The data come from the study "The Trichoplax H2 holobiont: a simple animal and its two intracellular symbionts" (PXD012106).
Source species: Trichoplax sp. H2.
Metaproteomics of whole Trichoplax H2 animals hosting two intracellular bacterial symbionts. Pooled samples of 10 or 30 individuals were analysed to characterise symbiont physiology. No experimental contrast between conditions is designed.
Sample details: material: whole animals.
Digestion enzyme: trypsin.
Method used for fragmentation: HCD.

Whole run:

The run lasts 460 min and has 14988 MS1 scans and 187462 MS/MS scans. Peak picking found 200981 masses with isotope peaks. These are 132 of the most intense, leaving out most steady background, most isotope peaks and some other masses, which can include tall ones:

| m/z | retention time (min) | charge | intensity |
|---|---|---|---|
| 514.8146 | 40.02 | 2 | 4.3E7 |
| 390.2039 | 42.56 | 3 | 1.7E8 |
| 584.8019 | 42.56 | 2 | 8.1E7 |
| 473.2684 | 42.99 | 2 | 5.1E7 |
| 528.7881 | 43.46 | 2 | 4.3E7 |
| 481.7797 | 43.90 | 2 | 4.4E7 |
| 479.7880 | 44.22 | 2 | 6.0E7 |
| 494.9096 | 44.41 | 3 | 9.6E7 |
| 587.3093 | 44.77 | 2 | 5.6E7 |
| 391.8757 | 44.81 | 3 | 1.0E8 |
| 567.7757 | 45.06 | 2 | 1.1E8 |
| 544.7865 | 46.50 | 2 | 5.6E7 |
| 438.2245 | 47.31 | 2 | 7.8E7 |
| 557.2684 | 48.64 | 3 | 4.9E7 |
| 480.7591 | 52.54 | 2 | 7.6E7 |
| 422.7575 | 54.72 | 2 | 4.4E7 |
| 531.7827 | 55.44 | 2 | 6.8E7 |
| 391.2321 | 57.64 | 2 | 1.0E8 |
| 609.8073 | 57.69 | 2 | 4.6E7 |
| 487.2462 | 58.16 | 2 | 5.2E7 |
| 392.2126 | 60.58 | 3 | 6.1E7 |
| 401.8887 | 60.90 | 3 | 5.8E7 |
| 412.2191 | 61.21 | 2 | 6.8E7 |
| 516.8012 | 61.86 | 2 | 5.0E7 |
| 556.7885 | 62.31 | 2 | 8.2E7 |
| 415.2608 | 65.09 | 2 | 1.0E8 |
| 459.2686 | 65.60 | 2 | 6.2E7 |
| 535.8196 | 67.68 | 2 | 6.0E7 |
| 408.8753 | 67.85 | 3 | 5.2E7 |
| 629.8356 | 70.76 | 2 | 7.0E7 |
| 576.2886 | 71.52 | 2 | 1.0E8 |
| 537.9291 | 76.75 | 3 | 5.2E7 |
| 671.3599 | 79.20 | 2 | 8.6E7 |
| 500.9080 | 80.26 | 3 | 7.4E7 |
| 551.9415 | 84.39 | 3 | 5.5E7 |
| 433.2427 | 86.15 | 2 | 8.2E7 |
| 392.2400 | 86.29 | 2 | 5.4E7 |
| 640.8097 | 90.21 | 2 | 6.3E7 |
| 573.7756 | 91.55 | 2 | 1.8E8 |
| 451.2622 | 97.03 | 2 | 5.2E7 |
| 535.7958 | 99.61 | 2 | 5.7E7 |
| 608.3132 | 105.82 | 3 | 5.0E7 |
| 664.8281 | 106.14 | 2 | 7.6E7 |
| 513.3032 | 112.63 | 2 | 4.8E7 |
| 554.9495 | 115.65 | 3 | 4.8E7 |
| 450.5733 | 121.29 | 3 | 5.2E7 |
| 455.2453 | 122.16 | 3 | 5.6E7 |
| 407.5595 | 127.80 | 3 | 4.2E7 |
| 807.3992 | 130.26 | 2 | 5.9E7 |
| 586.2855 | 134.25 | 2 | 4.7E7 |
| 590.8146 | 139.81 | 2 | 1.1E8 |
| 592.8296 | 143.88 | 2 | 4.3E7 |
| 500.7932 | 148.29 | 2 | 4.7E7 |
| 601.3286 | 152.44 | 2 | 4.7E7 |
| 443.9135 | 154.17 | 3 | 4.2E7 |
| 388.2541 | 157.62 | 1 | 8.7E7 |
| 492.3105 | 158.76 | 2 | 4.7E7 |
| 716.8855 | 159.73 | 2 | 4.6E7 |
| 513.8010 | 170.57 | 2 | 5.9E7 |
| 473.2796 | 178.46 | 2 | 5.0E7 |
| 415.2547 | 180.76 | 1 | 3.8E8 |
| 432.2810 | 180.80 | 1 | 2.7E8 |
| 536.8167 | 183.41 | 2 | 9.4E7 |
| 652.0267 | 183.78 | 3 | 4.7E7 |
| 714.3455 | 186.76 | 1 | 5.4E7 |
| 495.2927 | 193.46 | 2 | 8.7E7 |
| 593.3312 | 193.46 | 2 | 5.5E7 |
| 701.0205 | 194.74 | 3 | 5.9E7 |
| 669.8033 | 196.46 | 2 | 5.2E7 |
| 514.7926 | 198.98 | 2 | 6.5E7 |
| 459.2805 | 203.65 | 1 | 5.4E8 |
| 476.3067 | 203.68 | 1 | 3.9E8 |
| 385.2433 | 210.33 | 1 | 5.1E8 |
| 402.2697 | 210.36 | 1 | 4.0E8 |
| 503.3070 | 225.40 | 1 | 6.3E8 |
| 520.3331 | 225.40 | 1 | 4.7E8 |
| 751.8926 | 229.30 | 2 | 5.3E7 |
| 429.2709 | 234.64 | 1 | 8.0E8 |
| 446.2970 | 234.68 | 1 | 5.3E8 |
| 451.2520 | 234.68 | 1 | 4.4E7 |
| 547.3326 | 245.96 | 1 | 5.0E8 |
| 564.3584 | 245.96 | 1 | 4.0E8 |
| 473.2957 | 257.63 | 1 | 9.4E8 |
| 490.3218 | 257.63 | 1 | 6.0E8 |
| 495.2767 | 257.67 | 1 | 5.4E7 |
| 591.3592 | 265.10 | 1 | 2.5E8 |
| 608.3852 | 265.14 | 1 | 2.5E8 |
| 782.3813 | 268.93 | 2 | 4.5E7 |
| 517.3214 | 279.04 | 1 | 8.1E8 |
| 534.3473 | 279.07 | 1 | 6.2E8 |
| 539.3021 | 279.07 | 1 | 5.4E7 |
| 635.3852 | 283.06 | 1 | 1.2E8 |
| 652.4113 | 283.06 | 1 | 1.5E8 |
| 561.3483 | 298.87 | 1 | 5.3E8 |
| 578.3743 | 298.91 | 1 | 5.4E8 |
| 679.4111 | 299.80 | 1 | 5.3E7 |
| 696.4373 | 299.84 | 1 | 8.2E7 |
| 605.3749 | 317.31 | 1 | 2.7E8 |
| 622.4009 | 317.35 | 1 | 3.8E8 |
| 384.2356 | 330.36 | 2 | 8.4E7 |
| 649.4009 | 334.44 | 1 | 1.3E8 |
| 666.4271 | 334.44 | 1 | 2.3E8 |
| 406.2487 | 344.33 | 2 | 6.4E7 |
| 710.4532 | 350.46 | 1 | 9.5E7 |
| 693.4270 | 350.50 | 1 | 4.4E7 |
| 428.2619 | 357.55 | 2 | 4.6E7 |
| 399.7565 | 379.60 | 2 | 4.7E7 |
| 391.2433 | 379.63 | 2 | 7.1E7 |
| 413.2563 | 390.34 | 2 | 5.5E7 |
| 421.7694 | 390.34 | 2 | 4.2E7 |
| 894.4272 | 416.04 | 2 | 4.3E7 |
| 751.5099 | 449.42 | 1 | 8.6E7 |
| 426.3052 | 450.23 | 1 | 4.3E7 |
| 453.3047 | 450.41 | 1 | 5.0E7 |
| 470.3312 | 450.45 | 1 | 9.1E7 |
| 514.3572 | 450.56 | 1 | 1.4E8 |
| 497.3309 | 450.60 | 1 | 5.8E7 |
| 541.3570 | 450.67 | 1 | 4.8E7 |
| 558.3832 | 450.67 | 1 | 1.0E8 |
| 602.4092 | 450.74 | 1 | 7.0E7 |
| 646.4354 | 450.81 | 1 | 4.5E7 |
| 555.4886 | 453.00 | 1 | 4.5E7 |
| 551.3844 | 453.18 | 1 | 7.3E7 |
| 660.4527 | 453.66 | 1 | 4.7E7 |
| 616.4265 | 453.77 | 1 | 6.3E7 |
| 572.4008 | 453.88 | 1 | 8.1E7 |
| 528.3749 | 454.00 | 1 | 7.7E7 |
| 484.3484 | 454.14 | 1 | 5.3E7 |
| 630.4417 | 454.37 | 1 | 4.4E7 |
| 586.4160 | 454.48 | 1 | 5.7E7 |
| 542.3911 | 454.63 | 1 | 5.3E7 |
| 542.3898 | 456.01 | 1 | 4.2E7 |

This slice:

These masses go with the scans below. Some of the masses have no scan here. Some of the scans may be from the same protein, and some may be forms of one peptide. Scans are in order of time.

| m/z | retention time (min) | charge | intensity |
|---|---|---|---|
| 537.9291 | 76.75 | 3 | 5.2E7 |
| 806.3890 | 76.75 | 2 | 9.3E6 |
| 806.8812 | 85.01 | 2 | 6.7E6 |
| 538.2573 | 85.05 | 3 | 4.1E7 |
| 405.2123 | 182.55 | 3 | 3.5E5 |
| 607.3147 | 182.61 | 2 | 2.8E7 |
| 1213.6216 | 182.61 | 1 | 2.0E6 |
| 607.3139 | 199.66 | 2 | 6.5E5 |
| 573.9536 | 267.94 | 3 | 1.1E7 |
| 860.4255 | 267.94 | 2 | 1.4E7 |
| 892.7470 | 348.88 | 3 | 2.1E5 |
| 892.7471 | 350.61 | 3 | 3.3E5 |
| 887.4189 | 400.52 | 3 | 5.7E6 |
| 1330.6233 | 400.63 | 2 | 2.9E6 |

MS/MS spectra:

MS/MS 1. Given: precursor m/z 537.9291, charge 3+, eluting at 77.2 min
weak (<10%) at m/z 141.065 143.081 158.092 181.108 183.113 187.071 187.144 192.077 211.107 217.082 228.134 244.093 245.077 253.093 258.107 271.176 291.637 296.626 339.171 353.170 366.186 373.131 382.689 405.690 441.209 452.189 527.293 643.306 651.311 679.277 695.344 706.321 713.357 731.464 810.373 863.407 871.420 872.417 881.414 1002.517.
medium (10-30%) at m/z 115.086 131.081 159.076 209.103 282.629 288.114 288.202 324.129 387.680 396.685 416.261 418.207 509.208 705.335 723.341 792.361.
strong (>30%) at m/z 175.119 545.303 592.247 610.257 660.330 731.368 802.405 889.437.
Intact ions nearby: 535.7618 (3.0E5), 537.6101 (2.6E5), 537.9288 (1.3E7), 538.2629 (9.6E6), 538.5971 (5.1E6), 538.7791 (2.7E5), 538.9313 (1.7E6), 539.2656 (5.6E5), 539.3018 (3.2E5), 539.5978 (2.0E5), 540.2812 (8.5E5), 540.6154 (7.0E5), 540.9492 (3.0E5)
Best match: AHDQGTLSAADEQLR (confidence 99%)
Protein: Metallo-beta-lactamase domain-containing protein (TRIADDRAFT_37642, B3RTI2, Trichoplax adhaerens)
Peak assignments: 175.119 (y1 +R) | 288.202 (y2 +L) | 416.261 (y3 +Q) | 545.303 (y4 +E) | 660.330 (y5 +D) | 731.368 (y6 +A) | 366.186 (y6++) | 802.405 (y7 +A) | 889.437 (y8 +S) | 1002.517 (y9 +L) | 209.103 (b2 +AH) | 324.129 (b3 +D) | 452.189 (b4 +Q) | 509.208 (b5 +G) | 610.257 (b6 +T) | 723.341 (b7 +L) | 810.373 (b8 +S) | 405.690 (b8++) | 881.414 (b9 +A) | 441.209 (b9++) | 158.092 (y1-NH3) | 271.176 (y2-NH3) | 527.293 (y4-H2O) | 643.306 (y5-NH3) | 713.357 (y6-H2O) | 871.420 (y8-H2O) | 872.417 (y8-NH3) | 592.247 (b6-H2O) | 296.626 (b6-H2O++) | 705.335 (b7-H2O) | 706.321 (b7-NH3) | 353.170 (b7-H2O++) | 792.361 (b8-H2O) | 396.685 (b8-H2O++) | 863.407 (b9-H2O) | 181.108 (a2) | 695.344 (a7) | 115.086 (AA-CO internal) | 131.081 (GT-CO internal) | 141.065 (GT-H2O internal) | 143.081 (AA internal) | 159.076 (GT internal) | 187.071 (AD internal) | 217.082 (DE-CO internal) | 244.093 (DQ internal) | 245.077 (DE internal) | 253.093 (HD internal) | 258.107 (EQ internal)

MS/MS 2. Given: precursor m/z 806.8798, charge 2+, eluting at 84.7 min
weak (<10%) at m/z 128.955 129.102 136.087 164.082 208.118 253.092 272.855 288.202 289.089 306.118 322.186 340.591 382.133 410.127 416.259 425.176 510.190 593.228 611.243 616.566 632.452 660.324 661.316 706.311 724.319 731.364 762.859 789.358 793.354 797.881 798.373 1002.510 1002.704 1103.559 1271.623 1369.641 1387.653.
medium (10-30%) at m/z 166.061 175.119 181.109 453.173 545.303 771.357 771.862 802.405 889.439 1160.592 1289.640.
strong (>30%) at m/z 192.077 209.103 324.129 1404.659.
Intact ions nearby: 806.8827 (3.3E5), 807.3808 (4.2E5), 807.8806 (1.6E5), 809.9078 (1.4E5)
Against scan 1, the neutral mass is about 0.98 Da heavier. Shared peaks include scan 1's y2, y3, y4, y5, y6, y7, y8 and y9. Shifted by that mass: scan 1's b4 to 453.173, b5 to 510.190, b6 to 611.243, b7 to 724.319.
Best match: AHDQ(deam)GTLSAADEQLR (confidence 99%)
Protein: Metallo-beta-lactamase domain-containing protein (TRIADDRAFT_37642, B3RTI2, Trichoplax adhaerens)
Peak assignments: 175.119 (y1 +R) | 288.202 (y2 +L) | 416.259 (y3 +Q) | 545.303 (y4 +E) | 660.324 (y5 +D) | 731.364 (y6 +A) | 802.405 (y7 +A) | 889.439 (y8 +S) | 1002.510 (y9 +L) | 1103.559 (y10 +T) | 1160.592 (y11 +G) | 1289.640 (y12 +Q(deam)) | 1404.659 (y13 +D) | 771.357 (y14++ +H) | 209.103 (b2 +AH) | 324.129 (b3 +D) | 453.173 (b4 +Q(deam)) | 510.190 (b5 +G) | 611.243 (b6 +T) | 724.319 (b7 +L) | 1271.623 (y12-H2O) | 1387.653 (y13-NH3) | 762.859 (y14-NH3++) | 306.118 (b3-H2O) | 593.228 (b6-H2O) | 706.311 (b7-H2O) | 793.354 (b8-H2O) | 181.109 (a2) | 425.176 (a4) | 797.881 (precursor-H2O++) | 798.373 (precursor-NH3++) | 253.092 (HD internal) | 382.133 (HDQ(deam) internal) | 771.862 (y14++ isotope)

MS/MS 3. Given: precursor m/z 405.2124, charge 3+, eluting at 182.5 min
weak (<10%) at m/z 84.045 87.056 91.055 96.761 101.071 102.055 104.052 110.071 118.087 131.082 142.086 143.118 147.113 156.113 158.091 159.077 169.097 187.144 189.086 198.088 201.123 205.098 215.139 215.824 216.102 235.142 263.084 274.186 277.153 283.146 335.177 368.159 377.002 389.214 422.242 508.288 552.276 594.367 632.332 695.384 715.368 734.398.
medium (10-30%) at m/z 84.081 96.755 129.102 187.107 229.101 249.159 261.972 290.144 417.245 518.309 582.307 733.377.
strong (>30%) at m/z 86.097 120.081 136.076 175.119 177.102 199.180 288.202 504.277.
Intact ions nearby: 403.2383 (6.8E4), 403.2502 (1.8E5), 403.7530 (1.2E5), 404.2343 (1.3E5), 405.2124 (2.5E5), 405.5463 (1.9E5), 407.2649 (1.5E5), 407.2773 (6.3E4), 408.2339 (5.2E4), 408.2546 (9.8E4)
Best match: GFYLTGASELR (confidence 99%)
Protein: Metallo-beta-lactamase domain-containing protein (TRIADDRAFT_37642, B3RTI2, Trichoplax adhaerens)
Peak assignments: 175.119 (y1 +R) | 288.202 (y2 +L) | 417.245 (y3 +E) | 504.277 (y4 +S) | 632.332 (y6 +GA) | 733.377 (y7 +T) | 205.098 (b2 +GF) | 368.159 (b3 +Y) | 158.091 (y1-NH3) | 715.368 (y7-H2O) | 177.102 (a2) | 131.082 (TG-CO internal) | 159.077 (TG internal) | 187.144 (LT-CO internal) | 215.139 (LT internal) | 249.159 (YL-CO internal) | 277.153 (YL internal) | 84.045 (immonium E-H2O) | 86.097 (immonium L/I) | 102.055 (immonium E) | 120.081 (immonium F) | 136.076 (immonium Y)

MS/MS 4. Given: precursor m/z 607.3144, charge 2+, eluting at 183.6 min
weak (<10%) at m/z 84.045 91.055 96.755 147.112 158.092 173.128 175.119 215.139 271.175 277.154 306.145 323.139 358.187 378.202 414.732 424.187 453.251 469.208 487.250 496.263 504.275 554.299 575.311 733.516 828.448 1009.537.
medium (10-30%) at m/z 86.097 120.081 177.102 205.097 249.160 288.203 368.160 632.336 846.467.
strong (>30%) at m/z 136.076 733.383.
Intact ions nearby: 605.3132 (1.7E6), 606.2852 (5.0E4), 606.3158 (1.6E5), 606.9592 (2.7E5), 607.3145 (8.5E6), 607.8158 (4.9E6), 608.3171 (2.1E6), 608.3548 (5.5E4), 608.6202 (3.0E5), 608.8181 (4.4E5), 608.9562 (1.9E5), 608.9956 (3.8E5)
The same neutral mass as scan 3, at another charge. Shared peaks include scan 3's b2, b3, y1, y2, y4, y6 and y7.
Best match: GFYLTGASELR (confidence 99%)
Protein: Metallo-beta-lactamase domain-containing protein (TRIADDRAFT_37642, B3RTI2, Trichoplax adhaerens)
Peak assignments: 175.119 (y1 +R) | 288.203 (y2 +L) | 504.275 (y4 +SE) | 575.311 (y5 +A) | 632.336 (y6 +G) | 733.383 (y7 +T) | 846.467 (y8 +L) | 1009.537 (y9 +Y) | 205.097 (b2 +GF) | 368.160 (b3 +Y) | 158.092 (y1-NH3) | 271.175 (y2-NH3) | 487.250 (y4-NH3) | 358.187 (y7-H2O++) | 414.732 (y8-H2O++) | 496.263 (y9-H2O++) | 177.102 (a2) | 215.139 (LT internal) | 249.160 (YL-CO internal) | 277.154 (YL internal) | 378.202 (YLT internal) | 84.045 (immonium E-H2O) | 86.097 (immonium L/I) | 120.081 (immonium F) | 136.076 (immonium Y)

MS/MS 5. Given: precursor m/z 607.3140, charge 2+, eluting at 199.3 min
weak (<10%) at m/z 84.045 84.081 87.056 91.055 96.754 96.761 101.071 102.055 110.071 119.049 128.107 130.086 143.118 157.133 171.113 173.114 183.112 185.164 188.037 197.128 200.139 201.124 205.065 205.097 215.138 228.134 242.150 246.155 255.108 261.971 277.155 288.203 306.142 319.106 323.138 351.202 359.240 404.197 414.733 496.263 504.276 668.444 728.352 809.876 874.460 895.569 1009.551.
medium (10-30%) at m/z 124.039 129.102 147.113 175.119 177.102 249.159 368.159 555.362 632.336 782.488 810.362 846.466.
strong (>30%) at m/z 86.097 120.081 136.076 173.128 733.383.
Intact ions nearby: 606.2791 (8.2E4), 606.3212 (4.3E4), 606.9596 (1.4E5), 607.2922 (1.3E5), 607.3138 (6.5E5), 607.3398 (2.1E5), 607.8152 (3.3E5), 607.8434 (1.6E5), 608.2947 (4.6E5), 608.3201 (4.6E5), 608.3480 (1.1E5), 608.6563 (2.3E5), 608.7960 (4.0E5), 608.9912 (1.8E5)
The same precursor as scan 4, but 16 min later. Recurring here: scan 4's b2, b3, y1, y2, y4, y6, y7 and y8.
Best match: GFYLTGASELR (confidence 99%)
Protein: Metallo-beta-lactamase domain-containing protein (TRIADDRAFT_37642, B3RTI2, Trichoplax adhaerens)
Peak assignments: 175.119 (y1 +R) | 288.203 (y2 +L) | 504.276 (y4 +SE) | 632.336 (y6 +GA) | 733.383 (y7 +T) | 846.466 (y8 +L) | 205.097 (b2 +GF) | 368.159 (b3 +Y) | 414.733 (y8-H2O++) | 496.263 (y9-H2O++) | 177.102 (a2) | 197.128 (LT-H2O internal) | 215.138 (LT internal) | 249.159 (YL-CO internal) | 277.155 (YL internal) | 84.045 (immonium E-H2O) | 86.097 (immonium L/I) | 102.055 (immonium E) | 120.081 (immonium F) | 136.076 (immonium Y)

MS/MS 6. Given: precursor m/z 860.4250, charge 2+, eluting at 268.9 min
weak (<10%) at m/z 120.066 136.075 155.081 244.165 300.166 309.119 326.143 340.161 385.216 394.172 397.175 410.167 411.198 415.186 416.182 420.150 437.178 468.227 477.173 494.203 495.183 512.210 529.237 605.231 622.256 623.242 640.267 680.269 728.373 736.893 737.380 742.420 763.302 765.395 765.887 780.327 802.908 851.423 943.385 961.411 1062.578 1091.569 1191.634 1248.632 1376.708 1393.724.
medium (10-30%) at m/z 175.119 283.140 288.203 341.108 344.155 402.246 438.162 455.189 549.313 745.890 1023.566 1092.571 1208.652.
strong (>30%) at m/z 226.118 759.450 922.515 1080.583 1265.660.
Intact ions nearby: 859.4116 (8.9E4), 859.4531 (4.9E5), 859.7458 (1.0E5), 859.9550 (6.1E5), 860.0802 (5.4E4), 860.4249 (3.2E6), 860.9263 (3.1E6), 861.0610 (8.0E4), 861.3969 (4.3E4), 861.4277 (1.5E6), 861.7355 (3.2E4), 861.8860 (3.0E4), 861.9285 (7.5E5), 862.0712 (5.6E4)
Best match: N(deam)GGPQGQGTYPIFNLR (confidence 99%)
Protein: Metallo-beta-lactamase domain-containing protein (TRIADDRAFT_37642, B3RTI2, Trichoplax adhaerens)
Peak assignments: 175.119 (y1 +R) | 288.203 (y2 +L) | 402.246 (y3 +N) | 549.313 (y4 +F) | 759.450 (y6 +PI) | 922.515 (y7 +Y) | 1023.566 (y8 +T) | 1080.583 (y9 +G) | 1208.652 (y10 +Q) | 1265.660 (y11 +G) | 1393.724 (y12 +Q) | 745.890 (y13++ +P) | 802.908 (y15++ +GG) | 455.189 (b5) | 512.210 (b6 +G) | 640.267 (b7 +Q) | 385.216 (y3-NH3) | 742.420 (y6-NH3) | 1062.578 (y9-H2O) | 1248.632 (y11-NH3) | 1376.708 (y12-NH3) | 736.893 (y13-H2O++) | 737.380 (y13-NH3++) | 765.395 (y14-H2O++) | 765.887 (y14-NH3++) | 309.119 (b4-H2O) | 437.178 (b5-H2O) | 438.162 (b5-NH3) | 494.203 (b6-H2O) | 495.183 (b6-NH3) | 622.256 (b7-H2O) | 623.242 (b7-NH3) | 680.269 (b8-NH3) | 780.327 (b9-H2O) | 943.385 (b10-H2O) | 851.423 (precursor-H2O++) | 155.081 (GP internal) | 226.118 (PQ internal) | 283.140 (GPQ internal) | 340.161 (GGPQ internal) | 344.155 (GQGT internal) | 411.198 (PQGQ internal) | 136.075 (immonium Y)

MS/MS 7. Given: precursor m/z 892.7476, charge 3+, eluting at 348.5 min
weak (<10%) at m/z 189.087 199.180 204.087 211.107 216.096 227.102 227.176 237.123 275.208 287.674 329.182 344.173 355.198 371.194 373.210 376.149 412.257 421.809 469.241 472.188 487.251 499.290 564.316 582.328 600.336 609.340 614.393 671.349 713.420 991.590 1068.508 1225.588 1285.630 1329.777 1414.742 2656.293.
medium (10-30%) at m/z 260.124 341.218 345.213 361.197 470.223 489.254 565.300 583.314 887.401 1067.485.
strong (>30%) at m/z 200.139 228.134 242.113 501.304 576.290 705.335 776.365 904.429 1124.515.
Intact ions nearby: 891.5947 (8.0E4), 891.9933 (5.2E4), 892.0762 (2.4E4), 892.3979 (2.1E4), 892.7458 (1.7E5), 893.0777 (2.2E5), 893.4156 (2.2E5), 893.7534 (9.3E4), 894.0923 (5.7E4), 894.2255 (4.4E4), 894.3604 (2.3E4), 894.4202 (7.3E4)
Best match: TSAINLLANTYDQM(ox)GYQAESGAWR (confidence 99%)
Protein: Metallo-beta-lactamase domain-containing protein (TRIADDRAFT_37642, B3RTI2, Trichoplax adhaerens)
Peak assignments: 361.197 (y2 +WR) | 489.254 (y4 +GA) | 576.290 (y5 +S) | 705.335 (y6 +E) | 776.365 (y7 +A) | 904.429 (y8 +Q) | 1067.485 (y9 +Y) | 1124.515 (y10 +G) | 189.087 (b2 +TS) | 260.124 (b3 +A) | 373.210 (b4 +I) | 487.251 (b5 +N) | 600.336 (b6 +L) | 713.420 (b7 +L) | 344.173 (y2-NH3) | 887.401 (y8-NH3) | 242.113 (b3-H2O) | 355.198 (b4-H2O) | 469.241 (b5-H2O) | 470.223 (b5-NH3) | 582.328 (b6-H2O) | 583.314 (b6-NH3) | 345.213 (a4) | 199.180 (LL-CO internal) | 200.139 (IN-CO internal) | 216.096 (NT internal) | 227.176 (LL internal) | 228.134 (IN internal) | 341.218 (INL internal) | 412.257 (AINL internal)

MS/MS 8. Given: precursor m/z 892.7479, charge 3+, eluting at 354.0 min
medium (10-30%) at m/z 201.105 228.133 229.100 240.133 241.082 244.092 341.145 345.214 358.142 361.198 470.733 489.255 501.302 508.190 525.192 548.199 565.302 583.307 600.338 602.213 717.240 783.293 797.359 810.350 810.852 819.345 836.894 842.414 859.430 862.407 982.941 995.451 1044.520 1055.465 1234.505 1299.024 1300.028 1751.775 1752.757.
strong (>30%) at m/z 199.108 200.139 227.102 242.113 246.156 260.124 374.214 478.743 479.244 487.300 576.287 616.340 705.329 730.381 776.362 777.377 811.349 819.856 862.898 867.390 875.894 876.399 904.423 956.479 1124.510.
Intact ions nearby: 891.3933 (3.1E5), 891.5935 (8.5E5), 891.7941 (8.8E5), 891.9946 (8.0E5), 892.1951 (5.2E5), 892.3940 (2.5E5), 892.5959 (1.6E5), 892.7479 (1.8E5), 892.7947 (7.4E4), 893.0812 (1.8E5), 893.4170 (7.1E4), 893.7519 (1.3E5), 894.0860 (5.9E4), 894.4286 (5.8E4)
The same precursor as scan 7, but 6 min later. Recurring here: scan 7's b6, y2, y4, y5, y6, y7, y8 and y10.
Best match: TSAINLLANTYDQM(ox)GYQAESGAWR (confidence 90%)
Protein: Metallo-beta-lactamase domain-containing protein (TRIADDRAFT_37642, B3RTI2, Trichoplax adhaerens)
Peak assignments: 361.198 (y2 +WR) | 489.255 (y4 +GA) | 576.287 (y5 +S) | 705.329 (y6 +E) | 776.362 (y7 +A) | 904.423 (y8 +Q) | 1124.510 (y10 +GY) | 260.124 (b3 +TSA) | 600.338 (b6 +INL) | 242.113 (b3-H2O) | 583.307 (b6-NH3)

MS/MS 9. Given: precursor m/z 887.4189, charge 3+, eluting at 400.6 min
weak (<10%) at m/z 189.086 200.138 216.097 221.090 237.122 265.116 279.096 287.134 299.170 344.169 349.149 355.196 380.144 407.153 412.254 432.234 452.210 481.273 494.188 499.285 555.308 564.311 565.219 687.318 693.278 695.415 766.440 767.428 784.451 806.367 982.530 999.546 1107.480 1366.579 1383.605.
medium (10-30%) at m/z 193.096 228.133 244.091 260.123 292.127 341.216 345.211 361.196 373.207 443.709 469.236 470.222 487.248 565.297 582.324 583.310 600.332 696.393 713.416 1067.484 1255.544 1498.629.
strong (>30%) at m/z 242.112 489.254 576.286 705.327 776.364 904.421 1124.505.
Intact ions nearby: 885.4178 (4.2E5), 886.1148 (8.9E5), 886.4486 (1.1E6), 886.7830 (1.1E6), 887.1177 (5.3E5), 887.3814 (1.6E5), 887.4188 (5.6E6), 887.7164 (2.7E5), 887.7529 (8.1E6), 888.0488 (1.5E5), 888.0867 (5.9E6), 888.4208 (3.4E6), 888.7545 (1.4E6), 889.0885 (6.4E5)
Relative to scan 7, the neutral mass is about 15.99 Da lighter. The peaks in common include scan 7's y2, y4, y5, y6, y7, y8, y9 and y10.
Best match: TSAINLLANTYDQMGYQAESGAWR (confidence 99%)
Protein: Metallo-beta-lactamase domain-containing protein (TRIADDRAFT_37642, B3RTI2, Trichoplax adhaerens)
Peak assignments: 361.196 (y2 +WR) | 432.234 (y3 +A) | 489.254 (y4 +G) | 576.286 (y5 +S) | 705.327 (y6 +E) | 776.364 (y7 +A) | 904.421 (y8 +Q) | 1067.484 (y9 +Y) | 1124.505 (y10 +G) | 1255.544 (y11 +M) | 1383.605 (y12 +Q) | 1498.629 (y13 +D) | 189.086 (b2 +TS) | 260.123 (b3 +A) | 373.207 (b4 +I) | 487.248 (b5 +N) | 600.332 (b6 +L) | 713.416 (b7 +L) | 784.451 (b8 +A) | 999.546 (b10 +NT) | 344.169 (y2-NH3) | 687.318 (y6-H2O) | 443.709 (y8-H2O++) | 1107.480 (y10-NH3) | 1366.579 (y12-NH3) | 242.112 (b3-H2O) | 355.196 (b4-H2O) | 469.236 (b5-H2O) | 470.222 (b5-NH3) | 582.324 (b6-H2O) | 583.310 (b6-NH3) | 696.393 (b7-NH3) | 766.440 (b8-H2O) | 767.428 (b8-NH3) | 345.211 (a4) | 193.096 (GY-CO internal) | 200.138 (IN-CO internal) | 216.097 (NT internal) | 221.090 (GY internal) | 228.133 (IN internal) | 237.122 (TY-CO internal) | 244.091 (DQ internal) | 265.116 (TY internal) | 279.096 (YD internal) | 287.134 (ANT internal) | 292.127 (YQ internal) | 299.170 (AIN internal) | 341.216 (INL internal) | 349.149 (GYQ internal) | 380.144 (TYD internal) | 407.153 (YDQ internal) | 412.254 (AINL internal) | 494.188 (NTYD internal)

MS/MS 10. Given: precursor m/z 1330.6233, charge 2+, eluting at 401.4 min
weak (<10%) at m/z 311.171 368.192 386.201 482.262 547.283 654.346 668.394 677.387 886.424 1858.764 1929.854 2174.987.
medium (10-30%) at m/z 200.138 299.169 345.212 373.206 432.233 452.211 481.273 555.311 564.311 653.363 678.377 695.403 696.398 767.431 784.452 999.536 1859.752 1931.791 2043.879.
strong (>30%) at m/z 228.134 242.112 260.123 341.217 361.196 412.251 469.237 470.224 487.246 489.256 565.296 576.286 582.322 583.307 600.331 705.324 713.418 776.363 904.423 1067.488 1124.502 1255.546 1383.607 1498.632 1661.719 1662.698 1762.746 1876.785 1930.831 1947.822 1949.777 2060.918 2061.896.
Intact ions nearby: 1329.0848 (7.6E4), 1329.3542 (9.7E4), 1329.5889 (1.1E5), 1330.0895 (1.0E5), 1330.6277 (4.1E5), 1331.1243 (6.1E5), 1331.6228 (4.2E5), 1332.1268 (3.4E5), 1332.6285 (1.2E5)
The same neutral mass as scan 9, at another charge. The peaks in common include scan 9's y6, y7, y8, y9, y10, y11, y12 and y13.
Best match: TSAINLLANTYDQMGYQAESGAWR (confidence 99%)
Protein: Metallo-beta-lactamase domain-containing protein (TRIADDRAFT_37642, B3RTI2, Trichoplax adhaerens)
Peak assignments: 361.196 (y2 +WR) | 432.233 (y3 +A) | 489.256 (y4 +G) | 576.286 (y5 +S) | 705.324 (y6 +E) | 776.363 (y7 +A) | 904.423 (y8 +Q) | 1067.488 (y9 +Y) | 1124.502 (y10 +G) | 1255.546 (y11 +M) | 1383.607 (y12 +Q) | 1498.632 (y13 +D) | 1762.746 (y15 +TY) | 1876.785 (y16 +N) | 1947.822 (y17 +A) | 2060.918 (y18 +L) | 260.123 (b3 +TSA) | 373.206 (b4 +I) | 487.246 (b5 +N) | 600.331 (b6 +L) | 713.418 (b7 +L) | 784.452 (b8 +A) | 999.536 (b10 +NT) | 886.424 (y8-H2O) | 1858.764 (y16-H2O) | 1859.752 (y16-NH3) | 2043.879 (y18-NH3) | 242.112 (b3-H2O) | 469.237 (b5-H2O) | 470.224 (b5-NH3) | 582.322 (b6-H2O) | 583.307 (b6-NH3) | 695.403 (b7-H2O) | 696.398 (b7-NH3) | 767.431 (b8-NH3) | 345.212 (a4) | 200.138 (IN-CO internal) | 228.134 (IN internal) | 299.169 (AIN internal) | 341.217 (INL internal) | 386.201 (SAIN internal) | 412.251 (AINL internal)

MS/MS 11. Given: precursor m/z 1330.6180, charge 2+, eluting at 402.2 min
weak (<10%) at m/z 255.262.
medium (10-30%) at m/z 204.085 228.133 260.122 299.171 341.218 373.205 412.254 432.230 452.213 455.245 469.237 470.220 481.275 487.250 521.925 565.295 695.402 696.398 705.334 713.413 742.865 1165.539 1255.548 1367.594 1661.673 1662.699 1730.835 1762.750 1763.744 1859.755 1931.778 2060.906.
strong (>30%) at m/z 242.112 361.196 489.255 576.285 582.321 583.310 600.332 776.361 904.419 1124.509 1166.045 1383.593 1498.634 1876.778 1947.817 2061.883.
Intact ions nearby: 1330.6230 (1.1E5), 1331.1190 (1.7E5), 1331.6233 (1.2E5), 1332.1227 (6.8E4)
The same precursor as scan 10. Recurring here: that scan's y10, y11, y12, y13, y15, y16, y17 and y18.
Best match: TSAINLLANTYDQMGYQAESGAWR (confidence 99%)
Protein: Metallo-beta-lactamase domain-containing protein (TRIADDRAFT_37642, B3RTI2, Trichoplax adhaerens)
Peak assignments: 361.196 (y2 +WR) | 432.230 (y3 +A) | 489.255 (y4 +G) | 576.285 (y5 +S) | 705.334 (y6 +E) | 776.361 (y7 +A) | 904.419 (y8 +Q) | 1124.509 (y10 +GY) | 1255.548 (y11 +M) | 1383.593 (y12 +Q) | 1498.634 (y13 +D) | 1661.673 (y14 +Y) | 1762.750 (y15 +T) | 1876.778 (y16 +N) | 1947.817 (y17 +A) | 2060.906 (y18 +L) | 260.122 (b3 +TSA) | 373.205 (b4 +I) | 487.250 (b5 +N) | 600.332 (b6 +L) | 713.413 (b7 +L) | 1859.755 (y16-NH3) | 242.112 (b3-H2O) | 469.237 (b5-H2O) | 470.220 (b5-NH3) | 582.321 (b6-H2O) | 583.310 (b6-NH3) | 695.402 (b7-H2O) | 696.398 (b7-NH3) | 228.133 (IN internal) | 299.171 (AIN internal) | 341.218 (INL internal) | 412.254 (AINL internal) | 1763.744 (y15 isotope)

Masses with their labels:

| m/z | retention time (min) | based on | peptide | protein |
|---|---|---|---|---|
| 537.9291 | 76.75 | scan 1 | AHDQGTLSAADEQLR | Metallo-beta-lactamase domain-containing protein (B3RTI2) |
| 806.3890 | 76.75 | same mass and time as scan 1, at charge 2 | AHDQGTLSAADEQLR | Metallo-beta-lactamase domain-containing protein (B3RTI2) |
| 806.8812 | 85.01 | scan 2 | AHDQ(deam)GTLSAADEQLR | Metallo-beta-lactamase domain-containing protein (B3RTI2) |
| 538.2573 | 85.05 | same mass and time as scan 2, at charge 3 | AHDQ(deam)GTLSAADEQLR | Metallo-beta-lactamase domain-containing protein (B3RTI2) |
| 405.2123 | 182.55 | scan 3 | GFYLTGASELR | Metallo-beta-lactamase domain-containing protein (B3RTI2) |
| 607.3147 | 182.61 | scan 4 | GFYLTGASELR | Metallo-beta-lactamase domain-containing protein (B3RTI2) |
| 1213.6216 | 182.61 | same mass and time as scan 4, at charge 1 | GFYLTGASELR | Metallo-beta-lactamase domain-containing protein (B3RTI2) |
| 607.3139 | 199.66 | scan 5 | GFYLTGASELR | Metallo-beta-lactamase domain-containing protein (B3RTI2) |
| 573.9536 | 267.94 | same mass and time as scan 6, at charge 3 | N(deam)GGPQGQGTYPIFNLR | Metallo-beta-lactamase domain-containing protein (B3RTI2) |
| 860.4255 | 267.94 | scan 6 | N(deam)GGPQGQGTYPIFNLR | Metallo-beta-lactamase domain-containing protein (B3RTI2) |
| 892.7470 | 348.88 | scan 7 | TSAINLLANTYDQM(ox)GYQAESGAWR | Metallo-beta-lactamase domain-containing protein (B3RTI2) |
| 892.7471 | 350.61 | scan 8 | TSAINLLANTYDQM(ox)GYQAESGAWR | Metallo-beta-lactamase domain-containing protein (B3RTI2) |
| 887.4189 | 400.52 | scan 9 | TSAINLLANTYDQMGYQAESGAWR | Metallo-beta-lactamase domain-containing protein (B3RTI2) |
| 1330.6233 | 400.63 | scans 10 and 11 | TSAINLLANTYDQMGYQAESGAWR | Metallo-beta-lactamase domain-containing protein (B3RTI2) |

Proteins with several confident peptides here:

- Scans 1, 2, 3, 4, 5, 6, 7, 8, 9, 10 and 11: 4 peptides of Metallo-beta-lactamase domain-containing protein (TRIADDRAFT_37642, B3RTI2, Trichoplax adhaerens). These scans cover residues 490-555 of its 697 residues.